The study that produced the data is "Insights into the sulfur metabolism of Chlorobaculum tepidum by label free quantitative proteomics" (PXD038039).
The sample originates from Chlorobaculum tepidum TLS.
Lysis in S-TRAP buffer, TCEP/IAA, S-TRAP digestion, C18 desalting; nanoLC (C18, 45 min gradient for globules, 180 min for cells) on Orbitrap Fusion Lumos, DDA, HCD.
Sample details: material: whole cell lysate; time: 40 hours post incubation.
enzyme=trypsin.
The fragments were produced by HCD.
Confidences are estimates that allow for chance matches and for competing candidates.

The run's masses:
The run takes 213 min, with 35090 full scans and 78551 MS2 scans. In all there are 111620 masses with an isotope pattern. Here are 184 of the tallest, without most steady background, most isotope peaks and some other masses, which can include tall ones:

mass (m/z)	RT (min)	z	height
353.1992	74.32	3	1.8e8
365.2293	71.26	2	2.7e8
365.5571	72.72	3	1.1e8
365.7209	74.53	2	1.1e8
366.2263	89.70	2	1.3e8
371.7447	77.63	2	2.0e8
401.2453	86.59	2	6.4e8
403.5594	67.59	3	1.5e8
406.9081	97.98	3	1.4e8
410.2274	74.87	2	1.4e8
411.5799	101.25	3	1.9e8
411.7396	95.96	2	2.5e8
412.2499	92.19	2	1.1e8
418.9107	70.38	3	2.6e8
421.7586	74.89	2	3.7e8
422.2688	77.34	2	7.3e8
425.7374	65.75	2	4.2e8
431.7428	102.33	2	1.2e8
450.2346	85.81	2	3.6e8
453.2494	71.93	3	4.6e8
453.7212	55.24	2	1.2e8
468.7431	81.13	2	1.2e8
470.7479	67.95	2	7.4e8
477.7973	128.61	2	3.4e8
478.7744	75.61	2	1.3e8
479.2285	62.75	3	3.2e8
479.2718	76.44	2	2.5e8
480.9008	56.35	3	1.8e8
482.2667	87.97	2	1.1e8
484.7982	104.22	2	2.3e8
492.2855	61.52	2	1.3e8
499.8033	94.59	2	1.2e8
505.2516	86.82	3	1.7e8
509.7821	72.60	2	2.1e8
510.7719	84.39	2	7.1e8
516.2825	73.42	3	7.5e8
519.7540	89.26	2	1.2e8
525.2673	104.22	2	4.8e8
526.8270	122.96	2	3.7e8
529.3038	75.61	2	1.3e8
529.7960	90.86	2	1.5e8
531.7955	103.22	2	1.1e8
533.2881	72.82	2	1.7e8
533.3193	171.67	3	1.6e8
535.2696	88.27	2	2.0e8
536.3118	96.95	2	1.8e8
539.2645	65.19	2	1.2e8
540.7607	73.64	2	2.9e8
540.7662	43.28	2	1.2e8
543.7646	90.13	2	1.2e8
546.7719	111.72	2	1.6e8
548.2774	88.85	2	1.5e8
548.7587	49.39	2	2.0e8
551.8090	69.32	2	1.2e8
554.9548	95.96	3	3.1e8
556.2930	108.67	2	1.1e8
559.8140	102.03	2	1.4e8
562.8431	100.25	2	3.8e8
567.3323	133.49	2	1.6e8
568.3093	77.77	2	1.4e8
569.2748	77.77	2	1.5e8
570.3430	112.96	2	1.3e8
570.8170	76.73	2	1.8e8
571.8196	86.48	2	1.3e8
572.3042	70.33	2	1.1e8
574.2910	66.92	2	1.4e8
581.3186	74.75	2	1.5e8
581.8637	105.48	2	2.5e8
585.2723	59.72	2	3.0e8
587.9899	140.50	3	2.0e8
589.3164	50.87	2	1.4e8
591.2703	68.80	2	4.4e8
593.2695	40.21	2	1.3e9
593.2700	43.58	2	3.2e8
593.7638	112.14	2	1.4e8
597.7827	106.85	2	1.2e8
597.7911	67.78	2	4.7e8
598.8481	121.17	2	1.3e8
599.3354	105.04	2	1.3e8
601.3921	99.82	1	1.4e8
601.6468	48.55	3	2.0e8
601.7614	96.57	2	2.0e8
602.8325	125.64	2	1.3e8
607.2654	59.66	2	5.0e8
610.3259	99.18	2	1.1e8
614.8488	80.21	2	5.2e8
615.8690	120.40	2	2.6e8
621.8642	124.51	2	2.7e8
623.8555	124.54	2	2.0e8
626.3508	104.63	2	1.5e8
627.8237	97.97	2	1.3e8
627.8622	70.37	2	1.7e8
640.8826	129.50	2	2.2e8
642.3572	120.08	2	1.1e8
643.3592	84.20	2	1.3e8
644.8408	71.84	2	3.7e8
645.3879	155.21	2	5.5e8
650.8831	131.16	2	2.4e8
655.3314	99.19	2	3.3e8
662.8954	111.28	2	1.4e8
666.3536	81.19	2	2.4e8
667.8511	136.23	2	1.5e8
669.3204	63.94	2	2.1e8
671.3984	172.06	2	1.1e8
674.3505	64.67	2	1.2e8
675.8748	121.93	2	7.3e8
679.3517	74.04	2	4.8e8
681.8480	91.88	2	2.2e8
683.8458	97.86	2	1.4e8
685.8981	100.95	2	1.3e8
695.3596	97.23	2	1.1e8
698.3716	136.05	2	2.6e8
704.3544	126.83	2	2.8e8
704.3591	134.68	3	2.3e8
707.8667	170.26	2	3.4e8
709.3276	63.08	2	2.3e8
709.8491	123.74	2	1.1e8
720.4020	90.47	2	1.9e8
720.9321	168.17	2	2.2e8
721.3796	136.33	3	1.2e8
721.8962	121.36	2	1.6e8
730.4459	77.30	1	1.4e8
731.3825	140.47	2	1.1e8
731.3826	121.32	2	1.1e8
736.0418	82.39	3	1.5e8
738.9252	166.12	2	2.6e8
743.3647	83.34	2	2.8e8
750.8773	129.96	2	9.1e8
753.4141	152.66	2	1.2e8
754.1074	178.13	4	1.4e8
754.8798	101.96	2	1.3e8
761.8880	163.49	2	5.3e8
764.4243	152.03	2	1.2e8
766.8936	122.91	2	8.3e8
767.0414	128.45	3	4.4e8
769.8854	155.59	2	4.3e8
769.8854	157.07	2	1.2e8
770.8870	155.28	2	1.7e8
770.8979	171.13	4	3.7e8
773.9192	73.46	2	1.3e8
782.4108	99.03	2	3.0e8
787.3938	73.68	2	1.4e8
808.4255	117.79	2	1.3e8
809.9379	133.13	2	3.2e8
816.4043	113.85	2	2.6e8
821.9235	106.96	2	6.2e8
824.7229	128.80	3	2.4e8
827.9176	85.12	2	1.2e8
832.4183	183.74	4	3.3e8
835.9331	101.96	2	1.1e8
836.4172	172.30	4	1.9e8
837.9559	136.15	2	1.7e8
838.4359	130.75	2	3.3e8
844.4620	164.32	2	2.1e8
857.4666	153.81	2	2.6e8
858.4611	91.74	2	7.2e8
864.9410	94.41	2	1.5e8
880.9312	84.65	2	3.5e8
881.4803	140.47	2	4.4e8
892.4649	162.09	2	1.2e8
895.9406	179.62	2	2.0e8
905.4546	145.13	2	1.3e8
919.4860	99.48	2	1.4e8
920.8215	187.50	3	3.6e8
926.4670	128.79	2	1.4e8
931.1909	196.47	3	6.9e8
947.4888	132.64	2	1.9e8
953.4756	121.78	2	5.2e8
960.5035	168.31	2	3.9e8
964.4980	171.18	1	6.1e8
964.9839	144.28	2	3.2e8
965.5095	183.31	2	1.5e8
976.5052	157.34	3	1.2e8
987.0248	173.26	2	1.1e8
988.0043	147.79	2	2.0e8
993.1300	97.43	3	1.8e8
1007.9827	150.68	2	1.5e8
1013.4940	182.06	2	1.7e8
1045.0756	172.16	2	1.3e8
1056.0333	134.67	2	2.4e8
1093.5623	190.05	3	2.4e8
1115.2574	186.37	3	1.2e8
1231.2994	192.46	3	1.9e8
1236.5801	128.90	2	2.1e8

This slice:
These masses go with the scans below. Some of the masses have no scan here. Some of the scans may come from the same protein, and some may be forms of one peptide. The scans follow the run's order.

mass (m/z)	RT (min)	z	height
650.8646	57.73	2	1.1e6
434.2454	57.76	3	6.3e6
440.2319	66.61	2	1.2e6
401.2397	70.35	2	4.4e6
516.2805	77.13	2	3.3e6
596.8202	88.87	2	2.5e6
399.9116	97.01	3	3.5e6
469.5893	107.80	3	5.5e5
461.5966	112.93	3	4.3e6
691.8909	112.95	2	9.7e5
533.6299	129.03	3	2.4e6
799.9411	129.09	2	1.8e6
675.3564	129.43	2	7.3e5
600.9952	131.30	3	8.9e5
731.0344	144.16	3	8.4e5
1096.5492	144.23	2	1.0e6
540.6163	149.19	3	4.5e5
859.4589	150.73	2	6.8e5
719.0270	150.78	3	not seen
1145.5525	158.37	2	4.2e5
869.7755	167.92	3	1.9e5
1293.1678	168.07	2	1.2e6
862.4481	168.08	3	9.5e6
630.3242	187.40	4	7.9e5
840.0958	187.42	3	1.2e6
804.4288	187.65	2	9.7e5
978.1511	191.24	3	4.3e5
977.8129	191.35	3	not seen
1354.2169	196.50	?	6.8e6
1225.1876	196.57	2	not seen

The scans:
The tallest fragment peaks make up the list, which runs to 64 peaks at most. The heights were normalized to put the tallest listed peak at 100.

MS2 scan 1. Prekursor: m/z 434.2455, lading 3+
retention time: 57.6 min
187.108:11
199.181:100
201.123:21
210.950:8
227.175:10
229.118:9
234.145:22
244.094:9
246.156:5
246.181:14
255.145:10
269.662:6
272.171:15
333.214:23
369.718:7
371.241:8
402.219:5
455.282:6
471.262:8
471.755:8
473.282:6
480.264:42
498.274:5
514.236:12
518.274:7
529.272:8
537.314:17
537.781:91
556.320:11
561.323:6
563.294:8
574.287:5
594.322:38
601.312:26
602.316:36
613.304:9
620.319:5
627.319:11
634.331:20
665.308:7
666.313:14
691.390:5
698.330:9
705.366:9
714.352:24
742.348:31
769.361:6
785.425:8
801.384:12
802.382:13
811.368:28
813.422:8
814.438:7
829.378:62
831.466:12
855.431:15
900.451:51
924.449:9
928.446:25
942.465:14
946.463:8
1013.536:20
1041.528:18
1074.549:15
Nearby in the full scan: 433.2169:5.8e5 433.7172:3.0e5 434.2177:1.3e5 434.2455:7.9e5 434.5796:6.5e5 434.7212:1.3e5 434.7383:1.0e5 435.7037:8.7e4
First choice: LIDQNRVESVK, probability 99%
From: ATP-dependent zinc metalloprotease FtsH (ftsH-1, Q8KG41)
What each peak is: 199.181 a2+ | 227.175 b2+ | 246.181 y2+ | 333.214 y3+ | 471.262 y8-H2O++ | 471.755 y8-NH3++ | 480.264 y8++ | 498.274 int(QNRV) | 514.236 int(DQNR) | 529.272 y9-NH3++ | 537.781 y9++ | 561.323 y5+ | 594.322 y10++ | 814.438 y7-NH3+ | 831.466 y7+ | 1074.549 y9+

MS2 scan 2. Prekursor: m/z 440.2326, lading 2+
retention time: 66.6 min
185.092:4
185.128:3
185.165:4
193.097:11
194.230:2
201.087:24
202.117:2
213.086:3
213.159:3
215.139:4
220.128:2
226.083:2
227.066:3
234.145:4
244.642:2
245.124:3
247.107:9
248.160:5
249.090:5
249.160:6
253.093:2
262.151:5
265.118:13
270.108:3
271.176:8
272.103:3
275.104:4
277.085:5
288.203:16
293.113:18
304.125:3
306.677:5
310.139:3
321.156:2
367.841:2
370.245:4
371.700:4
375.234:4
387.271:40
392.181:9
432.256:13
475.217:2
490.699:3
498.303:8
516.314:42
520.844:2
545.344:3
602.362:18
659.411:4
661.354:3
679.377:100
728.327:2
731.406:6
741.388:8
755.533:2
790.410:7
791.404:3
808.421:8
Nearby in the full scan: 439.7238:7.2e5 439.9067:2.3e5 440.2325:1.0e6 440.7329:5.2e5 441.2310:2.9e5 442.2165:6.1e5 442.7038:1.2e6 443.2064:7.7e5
First choice: AEYEVLR, probability 99%
From: TPR domain protein (CT0764, Q8KEC5)
What each peak is: 185.165 int(VL-CO) | 201.087 b2+ | 213.159 int(VL) | 265.118 int(EY-CO) | 271.176 y2-NH3+ | 275.104 int(EY-H2O) | 288.203 y2+ | 293.113 int(EY) | 370.245 y3-NH3+ | 387.271 y3+ | 392.181 int(YEV) | 498.303 y4-H2O+ | 516.314 y4+ | 679.377 y5+ | 790.410 y6-H2O+ | 808.421 y6+
Likely also present: M(ox)EGLGISR/2 at m/z 439.72, with 262.151 y2+ | 277.085 b2+ | 375.234 y3+ | 432.256 y4+ | 545.344 y5+ | 602.362 y6+ | 731.406 y7+

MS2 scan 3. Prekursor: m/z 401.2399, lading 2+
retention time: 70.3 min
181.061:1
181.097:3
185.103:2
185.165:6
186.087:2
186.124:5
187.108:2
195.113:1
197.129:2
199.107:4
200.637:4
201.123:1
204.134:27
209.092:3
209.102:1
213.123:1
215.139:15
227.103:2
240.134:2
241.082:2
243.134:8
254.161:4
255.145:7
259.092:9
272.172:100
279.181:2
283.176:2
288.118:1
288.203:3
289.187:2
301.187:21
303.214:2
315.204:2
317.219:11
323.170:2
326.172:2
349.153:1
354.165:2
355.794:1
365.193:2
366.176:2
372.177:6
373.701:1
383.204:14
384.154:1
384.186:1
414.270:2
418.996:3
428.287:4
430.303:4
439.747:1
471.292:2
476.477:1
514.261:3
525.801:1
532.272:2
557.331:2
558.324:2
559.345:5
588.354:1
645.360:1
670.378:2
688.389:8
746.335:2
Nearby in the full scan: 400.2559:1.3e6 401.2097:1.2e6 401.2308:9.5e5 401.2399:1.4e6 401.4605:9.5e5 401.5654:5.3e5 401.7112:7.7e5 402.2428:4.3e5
First choice: IEEILGK, probability 95%
From: ATP-dependent zinc metalloprotease FtsH (ftsH-1, Q8KG41)
What each peak is: 186.124 y2-H2O+ | 187.108 y2-NH3+ | 204.134 y2+ | 215.139 a2+ | 243.134 b2+ | 317.219 y3+ | 354.165 b3-H2O+ | 372.177 b3+ | 430.303 y4+ | 559.345 y5+ | 670.378 y6-H2O+ | 688.389 y6+

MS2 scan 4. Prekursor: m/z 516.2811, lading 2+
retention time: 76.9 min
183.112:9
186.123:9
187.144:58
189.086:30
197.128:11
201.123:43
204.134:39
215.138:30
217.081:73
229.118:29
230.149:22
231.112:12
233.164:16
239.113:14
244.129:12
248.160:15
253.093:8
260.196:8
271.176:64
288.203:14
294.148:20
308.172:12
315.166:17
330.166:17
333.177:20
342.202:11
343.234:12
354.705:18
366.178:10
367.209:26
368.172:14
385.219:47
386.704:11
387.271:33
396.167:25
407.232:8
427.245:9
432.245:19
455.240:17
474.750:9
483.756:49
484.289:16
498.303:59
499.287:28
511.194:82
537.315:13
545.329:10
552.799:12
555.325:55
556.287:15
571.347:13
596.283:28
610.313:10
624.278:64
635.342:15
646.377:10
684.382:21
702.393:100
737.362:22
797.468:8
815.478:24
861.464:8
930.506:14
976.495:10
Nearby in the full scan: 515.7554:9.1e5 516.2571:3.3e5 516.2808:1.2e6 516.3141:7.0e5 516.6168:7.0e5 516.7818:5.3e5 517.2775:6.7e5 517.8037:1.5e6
First choice: TDIFAVHTK, probability 99%
From: ATP-dependent zinc metalloprotease FtsH (ftsH-1, Q8KG41)
What each peak is: 189.086 a2+ | 217.081 b2+ | 230.149 y2-H2O+ | 248.160 y2+ | 308.172 int(AVH) | 330.166 b3+ | 367.209 y3-H2O+ | 385.219 y3+ | 455.240 int(FAVH) | 484.289 y4+ | 537.315 y5-H2O+ | 555.325 y5+ | 684.382 y6-H2O+ | 702.393 y6+ | 797.468 y7-H2O+ | 815.478 y7+ | 930.506 y8+

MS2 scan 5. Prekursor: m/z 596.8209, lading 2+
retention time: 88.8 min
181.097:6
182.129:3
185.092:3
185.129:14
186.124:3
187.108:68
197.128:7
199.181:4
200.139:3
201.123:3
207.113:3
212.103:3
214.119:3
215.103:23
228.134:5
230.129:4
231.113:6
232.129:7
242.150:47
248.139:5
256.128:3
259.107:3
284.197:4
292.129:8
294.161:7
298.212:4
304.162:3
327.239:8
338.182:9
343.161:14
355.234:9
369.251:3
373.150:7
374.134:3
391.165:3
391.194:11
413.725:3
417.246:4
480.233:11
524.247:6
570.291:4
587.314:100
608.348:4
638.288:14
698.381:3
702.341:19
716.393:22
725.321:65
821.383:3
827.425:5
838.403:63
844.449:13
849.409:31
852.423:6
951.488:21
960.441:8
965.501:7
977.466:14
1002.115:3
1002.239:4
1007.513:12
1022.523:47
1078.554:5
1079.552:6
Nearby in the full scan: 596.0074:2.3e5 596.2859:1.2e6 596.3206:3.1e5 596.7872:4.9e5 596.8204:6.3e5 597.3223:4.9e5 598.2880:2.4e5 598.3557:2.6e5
First choice: AVALLSNGEYR, probability 99%
From: TPR domain protein (CT0764, Q8KEC5)
What each peak is: 242.150 b3+ | 284.197 int(VAL) | 298.212 int(ALL) | 327.239 a4+ | 338.182 y2+ | 355.234 b4+ | 524.247 y4+ | 638.288 y5+ | 725.321 y6+ | 821.383 y7-NH3+ | 838.403 y7+ | 951.488 y8+ | 1022.523 y9+
Likely also present: DVQFDPVTDR/2 at m/z 596.29, with 215.103 b2+ | 343.161 b3+ | 391.194 y3+ | 587.314 y5+ | 702.341 y6+ | 849.409 y7+ | 977.466 y8+

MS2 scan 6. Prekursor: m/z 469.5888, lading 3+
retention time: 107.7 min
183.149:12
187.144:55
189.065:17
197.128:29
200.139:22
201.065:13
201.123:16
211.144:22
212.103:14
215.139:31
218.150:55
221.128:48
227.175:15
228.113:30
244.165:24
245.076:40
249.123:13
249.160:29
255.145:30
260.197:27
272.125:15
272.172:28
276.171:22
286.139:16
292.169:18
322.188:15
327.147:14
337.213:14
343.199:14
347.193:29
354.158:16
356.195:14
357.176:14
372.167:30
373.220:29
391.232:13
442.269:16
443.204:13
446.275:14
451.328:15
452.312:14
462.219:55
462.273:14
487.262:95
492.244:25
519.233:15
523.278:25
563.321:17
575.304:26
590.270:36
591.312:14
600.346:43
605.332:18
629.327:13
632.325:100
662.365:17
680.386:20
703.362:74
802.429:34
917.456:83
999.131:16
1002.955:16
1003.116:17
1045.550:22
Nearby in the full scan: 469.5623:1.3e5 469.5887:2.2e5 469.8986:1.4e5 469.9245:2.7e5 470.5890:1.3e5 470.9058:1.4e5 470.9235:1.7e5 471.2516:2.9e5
First choice: ITFKDVAGLDEAK, probability 99%
From: ATP-dependent zinc metalloprotease FtsH (ftsH-1, Q8KG41)
What each peak is: 187.144 a2+ | 197.128 b2-H2O+ | 200.139 y2-H2O+ | 201.123 y2-NH3+ | 215.139 b2+ | 218.150 y2+ | 286.139 int(DVA) | 343.199 int(KDV) | 347.193 y3+ | 357.176 int(AGLD) | 462.219 y4+ | 492.244 int(TFKD) | 523.278 y10++ | 575.304 y5+ | 605.332 b5+ | 632.325 y6+ | 703.362 y7+ | 802.429 y8+ | 917.456 y9+ | 1045.550 y10+

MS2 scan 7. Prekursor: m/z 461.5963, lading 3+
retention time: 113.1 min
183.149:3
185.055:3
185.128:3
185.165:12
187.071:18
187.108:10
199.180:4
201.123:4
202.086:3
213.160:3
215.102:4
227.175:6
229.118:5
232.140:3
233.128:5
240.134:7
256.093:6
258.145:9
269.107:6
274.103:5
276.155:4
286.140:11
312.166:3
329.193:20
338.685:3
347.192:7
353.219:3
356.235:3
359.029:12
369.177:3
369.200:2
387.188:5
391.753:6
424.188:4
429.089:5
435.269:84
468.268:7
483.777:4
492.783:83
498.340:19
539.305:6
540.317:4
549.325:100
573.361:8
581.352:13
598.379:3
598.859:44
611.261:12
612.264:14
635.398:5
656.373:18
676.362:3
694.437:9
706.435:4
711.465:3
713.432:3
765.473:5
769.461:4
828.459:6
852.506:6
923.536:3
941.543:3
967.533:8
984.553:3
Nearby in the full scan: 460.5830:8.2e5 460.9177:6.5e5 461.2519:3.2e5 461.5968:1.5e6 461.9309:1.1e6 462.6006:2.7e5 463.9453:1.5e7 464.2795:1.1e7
First choice: ADVLDSALLRPGR, probability 99%
From: ATP-dependent zinc metalloprotease FtsH (ftsH-1, Q8KG41)
What each peak is: 185.128 int(AL) | 185.165 int(VL-CO) | 187.071 b2+ | 187.108 int(DV-CO) | 199.180 int(LL-CO) | 201.123 int(LD-CO) | 213.160 int(VL) | 215.102 int(DV) | 227.175 int(LL) | 229.118 int(LD) | 232.140 y2+ | 256.093 int(DSA-H2O) | 258.145 a3+ | 274.103 int(DSA) | 286.140 b3+ | 312.166 y3-NH3+ | 329.193 y3+ | 356.235 y6++ | 387.188 int(LDSA) | 391.753 y7++ | 435.269 y8++ | 468.268 y4-NH3+ | 483.777 y9-H2O++ | 492.783 y9++ | 540.317 y10-H2O++ | 549.325 y10++ | 581.352 y5-NH3+ | 598.379 y5+ | 598.859 y11++ | 656.373 y12++ | 694.437 y6-NH3+ | 711.465 y6+ | 765.473 y7-NH3+ | 852.506 y8-NH3+ | 967.533 y9-NH3+ | 984.553 y9+

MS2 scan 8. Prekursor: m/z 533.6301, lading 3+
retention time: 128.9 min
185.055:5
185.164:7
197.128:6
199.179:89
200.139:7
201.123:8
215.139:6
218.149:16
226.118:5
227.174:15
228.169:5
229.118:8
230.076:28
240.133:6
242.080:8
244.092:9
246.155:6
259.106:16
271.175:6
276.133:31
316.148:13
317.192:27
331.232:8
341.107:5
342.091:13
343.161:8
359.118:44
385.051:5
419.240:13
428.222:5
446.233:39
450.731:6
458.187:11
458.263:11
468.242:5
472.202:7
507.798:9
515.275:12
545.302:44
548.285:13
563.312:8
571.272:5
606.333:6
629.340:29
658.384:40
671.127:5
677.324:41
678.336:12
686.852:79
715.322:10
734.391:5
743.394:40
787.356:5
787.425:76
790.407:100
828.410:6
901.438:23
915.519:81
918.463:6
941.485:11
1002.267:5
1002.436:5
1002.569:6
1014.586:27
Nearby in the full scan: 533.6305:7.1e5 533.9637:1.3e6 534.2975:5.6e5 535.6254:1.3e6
First choice: LIDNEVKEIVEAAR, probability 99%
From: ATP-dependent zinc metalloprotease FtsH (ftsH-1, Q8KG41)
What each peak is: 199.179 a2+ | 201.123 int(ID-CO) | 227.174 b2+ | 228.169 int(VK) | 229.118 int(ID) | 230.076 int(DN) | 244.092 int(NE) | 246.155 y2+ | 317.192 y3+ | 341.107 int(DNE-H2O) | 343.161 int(IDN) | 359.118 int(DNE) | 428.222 y4-H2O+ | 446.233 y4+ | 458.187 int(DNEV) | 458.263 y8++ | 472.202 int(IDNE) | 507.798 y9++ | 545.302 y5+ | 563.312 y10-H2O++ | 629.340 y11++ | 658.384 y6+ | 678.336 y12-NH3++ | 686.852 y12++ | 734.391 y13-H2O++ | 743.394 y13++ | 787.425 y7+ | 915.519 y8+ | 941.485 b8+ | 1014.586 y9+
Likely also present: FQLEEMLR/2 at m/z 533.27, with 276.133 b2+ | 419.240 y3+ | 548.285 y4+ | 677.324 y5+ | 790.407 y6+ | 918.463 y7+

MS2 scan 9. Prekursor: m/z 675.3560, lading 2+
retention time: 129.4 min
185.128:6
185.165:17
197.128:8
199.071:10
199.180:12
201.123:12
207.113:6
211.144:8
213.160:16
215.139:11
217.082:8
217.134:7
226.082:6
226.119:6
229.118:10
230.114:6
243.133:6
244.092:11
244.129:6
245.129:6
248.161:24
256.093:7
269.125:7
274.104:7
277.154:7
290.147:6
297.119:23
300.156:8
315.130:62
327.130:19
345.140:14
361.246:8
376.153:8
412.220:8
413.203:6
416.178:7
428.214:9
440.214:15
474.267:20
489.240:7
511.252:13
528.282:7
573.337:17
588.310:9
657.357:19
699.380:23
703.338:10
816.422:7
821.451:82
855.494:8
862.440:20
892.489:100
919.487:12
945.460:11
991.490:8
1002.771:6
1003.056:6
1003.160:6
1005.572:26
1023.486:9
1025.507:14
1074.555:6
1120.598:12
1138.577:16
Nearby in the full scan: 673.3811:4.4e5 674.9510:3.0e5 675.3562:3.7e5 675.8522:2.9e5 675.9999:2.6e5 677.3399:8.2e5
First choice: AGTDLAFTVALDR, probability 99%
From: TPR domain protein (CT0764, Q8KEC5)
What each peak is: 230.114 b3+ | 256.093 int(GTD-H2O) | 274.104 int(GTD) | 290.147 y2+ | 300.156 int(DLA) | 327.130 b4-H2O+ | 345.140 b4+ | 440.214 b5-H2O+ | 474.267 y4+ | 511.252 b6-H2O+ | 573.337 y5+ | 657.357 y6-NH3+ | 821.451 y7+ | 892.489 y8+ | 1005.572 y9+ | 1120.598 y10+

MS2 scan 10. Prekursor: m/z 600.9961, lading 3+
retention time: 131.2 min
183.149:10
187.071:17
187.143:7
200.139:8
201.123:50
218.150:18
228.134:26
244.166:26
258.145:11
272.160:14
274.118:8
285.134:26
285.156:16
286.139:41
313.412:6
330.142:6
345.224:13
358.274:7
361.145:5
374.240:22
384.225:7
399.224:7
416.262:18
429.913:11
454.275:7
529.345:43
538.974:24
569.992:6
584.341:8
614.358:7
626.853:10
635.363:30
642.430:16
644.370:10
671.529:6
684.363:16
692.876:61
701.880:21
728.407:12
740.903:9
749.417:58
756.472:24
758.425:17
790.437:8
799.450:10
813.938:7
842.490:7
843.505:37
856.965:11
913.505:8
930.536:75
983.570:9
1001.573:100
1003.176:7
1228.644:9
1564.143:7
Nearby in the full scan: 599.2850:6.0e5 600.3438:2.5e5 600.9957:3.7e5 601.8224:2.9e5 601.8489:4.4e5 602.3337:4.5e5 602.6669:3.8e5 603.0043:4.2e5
Relative to scan 7, the neutral mass is about 418.20 Da heavier. The peaks in common include scan 7's b2+ and b3+. Shifted by that mass, divided by the ion's charge: that scan's y8++ to 644.370 (y11++ here), y9++ to 701.880 (y12++ here), y10++ to 758.425 (y13++ here).
First choice: ADVLDSALLRPGRFDR, probability 90%
From: ATP-dependent zinc metalloprotease FtsH (ftsH-1, Q8KG41)
What each peak is: 187.071 b2+ | 258.145 a3+ | 272.160 int(SAL) | 286.139 b3+ | 399.224 b4+ | 538.974 y14+++ | 635.363 y11-H2O++ | 644.370 y11++ | 692.876 y12-H2O++ | 701.880 y12++ | 749.417 y13-H2O++ | 758.425 y13++ | 799.450 y14-NH3++ | 813.938 b15++ | 856.965 y15-NH3++

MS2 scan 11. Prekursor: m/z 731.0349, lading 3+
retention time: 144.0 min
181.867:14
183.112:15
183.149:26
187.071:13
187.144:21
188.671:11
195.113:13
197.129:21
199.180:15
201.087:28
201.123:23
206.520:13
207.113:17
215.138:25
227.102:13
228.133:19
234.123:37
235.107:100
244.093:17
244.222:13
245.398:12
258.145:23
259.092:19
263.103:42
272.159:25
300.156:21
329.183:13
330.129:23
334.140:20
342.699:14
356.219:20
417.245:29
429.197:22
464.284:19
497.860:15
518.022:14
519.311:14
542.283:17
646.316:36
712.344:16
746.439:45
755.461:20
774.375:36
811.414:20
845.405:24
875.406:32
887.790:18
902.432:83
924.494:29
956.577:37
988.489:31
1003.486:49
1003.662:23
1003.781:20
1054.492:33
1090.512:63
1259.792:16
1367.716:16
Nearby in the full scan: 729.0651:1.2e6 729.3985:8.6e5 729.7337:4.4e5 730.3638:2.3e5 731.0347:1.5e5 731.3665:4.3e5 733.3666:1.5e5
First choice: VAEEIIFGEISTGAQNDLER, probability 99%
From: ATP-dependent zinc metalloprotease FtsH (ftsH-1, Q8KG41)
What each peak is: 272.159 a3+ | 300.156 b3+ | 330.129 int(AEE) | 334.140 int(FGE) | 356.219 int(EII) | 417.245 y3+ | 429.197 b4+ | 542.283 b5+ | 646.316 y5+ | 774.375 y6+ | 845.405 y7+ | 902.432 y8+ | 988.489 b9+ | 1003.486 y9+ | 1090.512 y10+

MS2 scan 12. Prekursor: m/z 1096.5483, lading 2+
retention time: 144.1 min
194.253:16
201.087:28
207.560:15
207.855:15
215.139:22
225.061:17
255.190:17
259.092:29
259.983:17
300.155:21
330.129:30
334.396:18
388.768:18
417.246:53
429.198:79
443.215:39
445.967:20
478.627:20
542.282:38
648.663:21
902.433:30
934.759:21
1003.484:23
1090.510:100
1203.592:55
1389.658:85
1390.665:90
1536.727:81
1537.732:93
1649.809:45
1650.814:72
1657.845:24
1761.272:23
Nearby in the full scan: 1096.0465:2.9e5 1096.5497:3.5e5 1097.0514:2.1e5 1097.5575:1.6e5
First choice: VAEEIIFGEISTGAQNDLER with an M+1 precursor, probability 99%
From: ATP-dependent zinc metalloprotease FtsH (ftsH-1, Q8KG41)
What each peak is: 201.087 int(AE) | 259.092 int(EE) | 300.155 b3+ | 330.129 int(AEE) | 417.246 y3+ | 429.198 b4+ | 443.215 int(AEEI) | 542.282 b5+ | 902.433 y8+ | 1003.484 y9+ | 1090.510 y10+ | 1203.592 y11+ | 1389.658 y13+ | 1390.665 y13+ 13C | 1536.727 y14+ | 1537.732 y14+ 13C | 1649.809 y15+ | 1650.814 y15+ 13C

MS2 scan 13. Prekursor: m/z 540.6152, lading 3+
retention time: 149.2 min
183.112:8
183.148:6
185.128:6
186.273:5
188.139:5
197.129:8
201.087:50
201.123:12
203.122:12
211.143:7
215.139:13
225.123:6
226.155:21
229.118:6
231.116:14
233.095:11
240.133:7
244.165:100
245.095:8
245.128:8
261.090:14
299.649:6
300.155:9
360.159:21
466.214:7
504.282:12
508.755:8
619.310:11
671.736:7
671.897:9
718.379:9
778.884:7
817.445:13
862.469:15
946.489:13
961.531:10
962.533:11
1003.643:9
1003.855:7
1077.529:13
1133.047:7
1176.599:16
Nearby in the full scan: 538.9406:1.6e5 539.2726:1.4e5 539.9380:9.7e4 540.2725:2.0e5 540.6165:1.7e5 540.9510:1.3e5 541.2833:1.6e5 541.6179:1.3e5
First choice: AEVMEVVDFLKDPK, probability 90%
From: ATP-dependent zinc metalloprotease FtsH (ftsH-1, Q8KG41)
What each peak is: 201.087 b2+ | 226.155 y2-H2O+ | 244.165 y2+ | 300.155 b3+ | 360.159 int(EVM) | 504.282 int(DFLK) | 862.469 y7+ | 961.531 y8+ | 962.533 y8+ 13C

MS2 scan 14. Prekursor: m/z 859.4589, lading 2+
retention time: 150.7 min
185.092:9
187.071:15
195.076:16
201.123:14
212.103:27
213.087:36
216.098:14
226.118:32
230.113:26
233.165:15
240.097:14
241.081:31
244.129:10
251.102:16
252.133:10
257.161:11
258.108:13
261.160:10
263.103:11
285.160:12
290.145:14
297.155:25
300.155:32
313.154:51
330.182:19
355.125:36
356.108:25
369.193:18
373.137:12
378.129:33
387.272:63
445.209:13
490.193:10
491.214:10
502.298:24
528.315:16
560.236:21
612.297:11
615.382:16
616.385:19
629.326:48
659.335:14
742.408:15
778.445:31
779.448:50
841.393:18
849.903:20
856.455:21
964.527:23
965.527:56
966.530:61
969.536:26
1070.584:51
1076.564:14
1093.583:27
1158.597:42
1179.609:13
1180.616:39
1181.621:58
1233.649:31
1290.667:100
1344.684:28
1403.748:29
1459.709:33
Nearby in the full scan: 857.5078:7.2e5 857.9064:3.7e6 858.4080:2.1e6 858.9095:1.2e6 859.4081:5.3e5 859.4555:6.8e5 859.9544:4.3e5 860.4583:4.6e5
First choice: GVSALGYTLNIPLEDR, probability 99%
From: ATP-dependent zinc metalloprotease FtsH (ftsH-1, Q8KG41)
What each peak is: 226.118 b3-H2O+ | 244.129 b3+ | 290.145 y2+ | 297.155 b4-H2O+ | 612.297 y5-NH3+ | 629.326 y5+ | 742.408 y6+ | 856.455 y7+ | 969.536 y8+ | 1070.584 y9+ | 1233.649 y10+ | 1290.667 y11+ | 1403.748 y12+
Likely also present: QEDYSQWYIDLVR/2 at m/z 857.91, with 258.108 b2+ | 373.137 b3+ | 387.272 y3+ | 502.298 y4+ | 615.382 y5+ | 778.445 y6+ | 964.527 y7+ | 1179.609 y9+

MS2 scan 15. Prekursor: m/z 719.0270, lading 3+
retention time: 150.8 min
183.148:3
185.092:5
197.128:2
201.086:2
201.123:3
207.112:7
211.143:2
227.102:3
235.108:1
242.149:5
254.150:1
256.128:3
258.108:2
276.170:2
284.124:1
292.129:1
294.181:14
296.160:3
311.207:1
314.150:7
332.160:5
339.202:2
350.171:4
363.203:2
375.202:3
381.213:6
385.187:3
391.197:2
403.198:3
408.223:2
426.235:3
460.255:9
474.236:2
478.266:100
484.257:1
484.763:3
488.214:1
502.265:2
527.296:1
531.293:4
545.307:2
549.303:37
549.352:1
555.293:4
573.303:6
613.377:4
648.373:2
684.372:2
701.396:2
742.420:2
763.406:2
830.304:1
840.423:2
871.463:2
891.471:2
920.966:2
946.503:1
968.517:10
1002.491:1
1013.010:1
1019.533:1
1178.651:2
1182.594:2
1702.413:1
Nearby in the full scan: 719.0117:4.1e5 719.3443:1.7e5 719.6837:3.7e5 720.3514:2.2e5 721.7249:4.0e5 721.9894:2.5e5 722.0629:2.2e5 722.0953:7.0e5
First choice: none found
Several fragments fit a peptide of similar m/z: SFGEM(ox)FDFPLPEEPNVRK/3 at m/z 719.01, with 235.108 b2+ | 292.129 b3+ | 613.377 y5+ | 742.420 y6+ | 830.304 b7+ | 871.463 y7+ | 968.517 y8+ | 1178.651 y10+

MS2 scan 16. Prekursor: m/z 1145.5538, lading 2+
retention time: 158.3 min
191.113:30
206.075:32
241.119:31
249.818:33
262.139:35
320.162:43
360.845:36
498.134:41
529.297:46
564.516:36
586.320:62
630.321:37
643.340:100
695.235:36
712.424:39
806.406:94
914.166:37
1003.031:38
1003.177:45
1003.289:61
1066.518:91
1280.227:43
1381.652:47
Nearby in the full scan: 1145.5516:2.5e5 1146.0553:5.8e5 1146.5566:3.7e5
First choice: VGYLSFLESNNPYYGGPGIDK, probability 90%
From: ATP-dependent zinc metalloprotease FtsH (ftsH-1, Q8KG41)
What each peak is: 262.139 y2+ | 320.162 b3+ | 529.297 y5+ | 586.320 y6+ | 643.340 y7+ | 806.406 y8+ | 1066.518 y10+

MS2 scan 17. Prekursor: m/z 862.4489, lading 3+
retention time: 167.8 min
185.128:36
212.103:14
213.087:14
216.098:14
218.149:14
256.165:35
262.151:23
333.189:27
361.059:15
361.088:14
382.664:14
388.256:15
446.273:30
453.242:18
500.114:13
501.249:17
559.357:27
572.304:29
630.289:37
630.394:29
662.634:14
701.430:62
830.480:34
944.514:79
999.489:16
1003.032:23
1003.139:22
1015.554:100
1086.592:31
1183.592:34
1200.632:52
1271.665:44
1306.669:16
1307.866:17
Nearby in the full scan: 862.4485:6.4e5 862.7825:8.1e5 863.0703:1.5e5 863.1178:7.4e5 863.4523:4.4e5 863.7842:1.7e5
First choice: ALASQTPGFAGAEIANAANEAALLASR, probability 99%
From: ATP-dependent zinc metalloprotease FtsH (ftsH-1, Q8KG41)
What each peak is: 185.128 b2+ | 216.098 int(SQ) | 256.165 b3+ | 262.151 y2+ | 333.189 y3+ | 446.273 y4+ | 453.242 b5-H2O+ | 501.249 int(PGFAGA) | 559.357 y5+ | 572.304 b6+ | 630.394 y6+ | 701.430 y7+ | 830.480 y8+ | 944.514 y9+ | 1015.554 y10+ | 1086.592 y11+ | 1200.632 y12+ | 1271.665 y13+

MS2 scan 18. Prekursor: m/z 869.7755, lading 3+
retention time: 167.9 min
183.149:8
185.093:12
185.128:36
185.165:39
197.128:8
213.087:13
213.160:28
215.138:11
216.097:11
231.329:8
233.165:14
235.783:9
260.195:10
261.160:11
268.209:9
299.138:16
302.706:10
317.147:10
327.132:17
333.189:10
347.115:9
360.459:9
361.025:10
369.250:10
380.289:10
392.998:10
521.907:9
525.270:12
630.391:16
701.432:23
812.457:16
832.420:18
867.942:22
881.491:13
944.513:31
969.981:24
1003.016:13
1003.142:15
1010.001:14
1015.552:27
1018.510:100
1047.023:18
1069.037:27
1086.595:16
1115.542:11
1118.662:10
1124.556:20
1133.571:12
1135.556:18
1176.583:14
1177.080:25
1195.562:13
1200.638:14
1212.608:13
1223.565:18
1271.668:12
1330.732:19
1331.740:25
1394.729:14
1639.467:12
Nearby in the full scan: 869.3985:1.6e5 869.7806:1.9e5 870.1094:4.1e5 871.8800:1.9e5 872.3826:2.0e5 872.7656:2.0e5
Compared with scan 17, the neutral mass is about 21.98 Da heavier. Shared peaks include scan 17's y3+, y6+, y7+, y9+, y10+, y11+, y12+ and y13+.
First choice: ALASQTPGFAGAEIANAANEAALLASR plus a sodium ion in place of a proton (+21.982 Da), site not determined, probability 90%
From: ATP-dependent zinc metalloprotease FtsH (ftsH-1, Q8KG41)
What each peak is: 185.128 b2+ | 216.097 int(SQ) | 317.147 int(SQT) | 333.189 y3+ | 369.250 int(AALL) | 630.391 y6+ | 701.432 y7+ | 812.457 y8-H2O+ | 832.420 y17++ | 867.942 y18++ | 944.513 y9+ | 969.981 y20++ | 1010.001 y21-NH3++ | 1015.552 y10+ | 1018.510 y21++ | 1069.037 y22++ | 1086.595 y11+ | 1124.556 y23-NH3++ | 1176.583 y24++ | 1177.080 y24++ 13C | 1195.562 a13+ | 1200.638 y12+ | 1223.565 b13+ | 1271.668 y13+

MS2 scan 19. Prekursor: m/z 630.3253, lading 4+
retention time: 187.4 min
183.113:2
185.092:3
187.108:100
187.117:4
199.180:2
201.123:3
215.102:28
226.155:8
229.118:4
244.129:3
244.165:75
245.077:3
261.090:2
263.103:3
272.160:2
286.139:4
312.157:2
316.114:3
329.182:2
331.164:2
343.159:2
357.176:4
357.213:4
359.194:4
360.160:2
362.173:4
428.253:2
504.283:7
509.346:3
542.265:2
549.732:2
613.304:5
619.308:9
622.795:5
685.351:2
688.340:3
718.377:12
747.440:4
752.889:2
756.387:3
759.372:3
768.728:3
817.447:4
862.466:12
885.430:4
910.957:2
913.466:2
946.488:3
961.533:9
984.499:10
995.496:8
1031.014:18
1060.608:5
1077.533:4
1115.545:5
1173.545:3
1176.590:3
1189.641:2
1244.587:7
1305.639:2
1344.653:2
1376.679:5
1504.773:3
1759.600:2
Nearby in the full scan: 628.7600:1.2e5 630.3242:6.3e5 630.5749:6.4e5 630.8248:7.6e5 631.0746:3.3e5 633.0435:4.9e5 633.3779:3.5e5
Relative to scan 13, this peptide measures about 898.45 Da heavier. The peaks in common include that scan's y2+, y7+ and y8+.
First choice: DVAGLDEAKAEVMEVVDFLKDPK, probability 99%
From: ATP-dependent zinc metalloprotease FtsH (ftsH-1, Q8KG41)
What each peak is: 187.108 a2+ | 201.123 int(LD-CO) | 215.102 b2+ | 226.155 y2-H2O+ | 229.118 int(LD) | 244.129 int(KD) | 244.165 y2+ | 245.077 int(DE) | 261.090 int(ME) | 263.103 int(DF) | 286.139 b3+ | 316.114 int(DEA) | 329.182 int(EAK) | 343.159 b4+ | 357.176 int(AGLD) | 357.213 int(LKD) | 359.194 y3+ | 360.160 int(EVM) | 362.173 int(VDF) | 428.253 int(KAEV) | 504.283 int(DFLK) | 688.340 y18+++ | 747.440 y6+ | 768.728 y21+++ | 862.466 y7+ | 961.533 y8+ | 1060.608 y9+ | 1189.641 y10+

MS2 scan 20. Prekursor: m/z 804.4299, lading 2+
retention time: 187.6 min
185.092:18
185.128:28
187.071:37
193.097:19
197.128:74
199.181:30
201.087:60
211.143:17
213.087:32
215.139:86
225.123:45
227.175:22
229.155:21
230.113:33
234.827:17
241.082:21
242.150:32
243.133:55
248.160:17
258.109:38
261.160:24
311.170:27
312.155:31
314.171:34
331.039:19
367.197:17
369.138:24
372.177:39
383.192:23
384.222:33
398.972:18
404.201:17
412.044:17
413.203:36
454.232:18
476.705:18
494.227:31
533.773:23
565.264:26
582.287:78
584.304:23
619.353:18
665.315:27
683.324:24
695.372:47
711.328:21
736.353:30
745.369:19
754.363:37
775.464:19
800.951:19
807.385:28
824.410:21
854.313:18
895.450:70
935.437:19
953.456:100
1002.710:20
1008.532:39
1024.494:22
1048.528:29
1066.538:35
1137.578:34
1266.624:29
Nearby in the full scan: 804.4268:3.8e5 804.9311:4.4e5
First choice: EIEPDVAAQIAELLP, probability 99%
From: TPR domain protein (CT0764, Q8KEC5)
What each peak is: 211.143 y2-H2O+ | 215.139 a2+ | 225.123 b2-H2O+ | 229.155 y2+ | 242.150 int(VAA) | 243.133 b2+ | 312.155 int(PDV) | 314.171 int(IAE) | 372.177 b3+ | 383.192 int(PDVA) | 384.222 int(AAQI) | 454.232 int(PDVAA) | 582.287 int(PDVAAQ) | 665.315 b6-H2O+ | 683.324 b6+ | 736.353 b7-H2O+ | 754.363 b7+ | 807.385 b8-H2O+ | 935.437 b9-H2O+ | 953.456 b9+ | 1048.528 b10-H2O+ | 1066.538 b10+ | 1137.578 b11+ | 1266.624 b12+

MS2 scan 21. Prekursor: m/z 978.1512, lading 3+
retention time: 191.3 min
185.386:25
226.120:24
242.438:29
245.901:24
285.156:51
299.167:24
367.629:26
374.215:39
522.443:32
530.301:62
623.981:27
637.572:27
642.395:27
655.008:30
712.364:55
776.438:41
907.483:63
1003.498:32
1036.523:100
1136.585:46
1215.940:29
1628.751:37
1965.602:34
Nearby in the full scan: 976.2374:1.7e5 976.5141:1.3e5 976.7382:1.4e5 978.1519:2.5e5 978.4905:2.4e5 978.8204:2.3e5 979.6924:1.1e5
First choice: AVAGEANVPFFSISGSDFVEMFVGVGAAR with an M+1 precursor, probability 90%
From: ATP-dependent zinc metalloprotease FtsH (ftsH-1, Q8KG41)
What each peak is: 285.156 int(ANV) | 299.167 b4+ | 374.215 y4+ | 530.301 y6+ | 712.364 b8+ | 776.438 y8+ | 907.483 y9+ | 1036.523 y10+ | 1628.751 y16+

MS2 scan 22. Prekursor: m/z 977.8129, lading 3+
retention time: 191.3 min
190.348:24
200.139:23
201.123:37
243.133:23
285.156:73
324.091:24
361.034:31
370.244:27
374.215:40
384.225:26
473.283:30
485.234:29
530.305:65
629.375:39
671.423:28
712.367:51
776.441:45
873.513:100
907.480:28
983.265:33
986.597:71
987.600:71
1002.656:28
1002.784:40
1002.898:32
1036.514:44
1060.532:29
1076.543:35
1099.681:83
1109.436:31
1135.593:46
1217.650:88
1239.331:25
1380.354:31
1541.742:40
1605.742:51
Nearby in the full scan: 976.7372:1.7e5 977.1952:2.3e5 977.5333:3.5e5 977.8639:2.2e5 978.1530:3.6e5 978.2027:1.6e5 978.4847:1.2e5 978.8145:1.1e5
First choice: AVAGEANVPFFSISGSDFVEMFVGVGAAR, probability 90%
From: ATP-dependent zinc metalloprotease FtsH (ftsH-1, Q8KG41)
What each peak is: 285.156 int(ANV) | 374.215 y4+ | 473.283 y5+ | 530.305 y6+ | 629.375 y7+ | 712.367 b8+ | 776.441 y8+ | 907.480 y9+ | 1135.593 y11+ | 1541.742 y15+

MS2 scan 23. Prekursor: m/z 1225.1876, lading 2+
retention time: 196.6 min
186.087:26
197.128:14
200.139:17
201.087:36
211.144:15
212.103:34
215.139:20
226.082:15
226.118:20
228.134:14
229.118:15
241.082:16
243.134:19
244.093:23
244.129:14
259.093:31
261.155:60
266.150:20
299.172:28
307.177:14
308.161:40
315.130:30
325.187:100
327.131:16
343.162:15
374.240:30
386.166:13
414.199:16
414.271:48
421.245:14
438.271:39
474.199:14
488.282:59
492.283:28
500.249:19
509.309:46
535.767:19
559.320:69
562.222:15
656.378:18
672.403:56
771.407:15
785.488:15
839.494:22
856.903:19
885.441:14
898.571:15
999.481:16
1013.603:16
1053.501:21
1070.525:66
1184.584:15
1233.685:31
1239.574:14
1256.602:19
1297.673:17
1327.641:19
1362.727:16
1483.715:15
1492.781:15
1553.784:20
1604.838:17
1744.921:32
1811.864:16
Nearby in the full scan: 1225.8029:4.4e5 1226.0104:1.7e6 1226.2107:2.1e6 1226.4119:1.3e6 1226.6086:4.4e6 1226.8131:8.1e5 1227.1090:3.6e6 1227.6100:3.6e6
First choice: unidentified

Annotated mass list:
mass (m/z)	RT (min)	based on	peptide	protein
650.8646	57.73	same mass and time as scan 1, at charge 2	LIDQNRVESVK	ftsH-1
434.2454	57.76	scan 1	LIDQNRVESVK	ftsH-1
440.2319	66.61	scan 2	AEYEVLR	TPR domain protein (Q8KEC5)
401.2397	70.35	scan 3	IEEILGK	ftsH-1
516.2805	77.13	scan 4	TDIFAVHTK	ftsH-1
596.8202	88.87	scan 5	AVALLSNGEYR	TPR domain protein (Q8KEC5)
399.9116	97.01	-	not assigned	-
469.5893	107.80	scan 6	ITFKDVAGLDEAK	ftsH-1
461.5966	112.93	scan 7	ADVLDSALLRPGR	ftsH-1
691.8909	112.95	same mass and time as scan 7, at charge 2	ADVLDSALLRPGR	ftsH-1
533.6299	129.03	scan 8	LIDNEVKEIVEAAR	ftsH-1
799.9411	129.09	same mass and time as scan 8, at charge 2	LIDNEVKEIVEAAR	ftsH-1
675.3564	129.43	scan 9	AGTDLAFTVALDR	TPR domain protein (Q8KEC5)
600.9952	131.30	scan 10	ADVLDSALLRPGRFDR	ftsH-1
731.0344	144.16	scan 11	VAEEIIFGEISTGAQNDLER	ftsH-1
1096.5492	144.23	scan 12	VAEEIIFGEISTGAQNDLER with an M+1 precursor	ftsH-1
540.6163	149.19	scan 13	AEVMEVVDFLKDPK	ftsH-1
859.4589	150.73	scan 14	GVSALGYTLNIPLEDR	ftsH-1
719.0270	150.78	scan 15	not assigned	-
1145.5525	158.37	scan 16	VGYLSFLESNNPYYGGPGIDK	ftsH-1
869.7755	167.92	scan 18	ALASQTPGFAGAEIANAANEAALLASR plus a sodium ion in place of a proton (+21.982 Da), site not determined	ftsH-1
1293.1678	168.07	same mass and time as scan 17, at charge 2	ALASQTPGFAGAEIANAANEAALLASR	ftsH-1
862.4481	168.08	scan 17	ALASQTPGFAGAEIANAANEAALLASR	ftsH-1
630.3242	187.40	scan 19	DVAGLDEAKAEVMEVVDFLKDPK	ftsH-1
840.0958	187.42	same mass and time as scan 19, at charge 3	DVAGLDEAKAEVMEVVDFLKDPK	ftsH-1
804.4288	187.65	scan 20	EIEPDVAAQIAELLP	TPR domain protein (Q8KEC5)
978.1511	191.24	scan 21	AVAGEANVPFFSISGSDFVEMFVGVGAAR with an M+1 precursor	ftsH-1
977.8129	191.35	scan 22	AVAGEANVPFFSISGSDFVEMFVGVGAAR	ftsH-1
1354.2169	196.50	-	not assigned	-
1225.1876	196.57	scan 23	not assigned	-

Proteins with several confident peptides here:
- Scans 1, 3, 4, 6, 7, 8, 10, 11, 12, 13, 14, 16, 17, 18, 19, 21 and 22: 14 peptides of ATP-dependent zinc metalloprotease FtsH (ftsH-1, Q8KG41). These scans cover residues 61-71, 194-220, 249-277, 346-361, 374-382, 394-420, 486-501, 521-540, 558-578, 587-600 and 632-638 of its 706 residues.
- Scans 2, 5, 9 and 20: 4 peptides of TPR domain protein (CT0764, Q8KEC5). These scans cover residues 65-75, 77-89 and 181-202 of its 202 residues.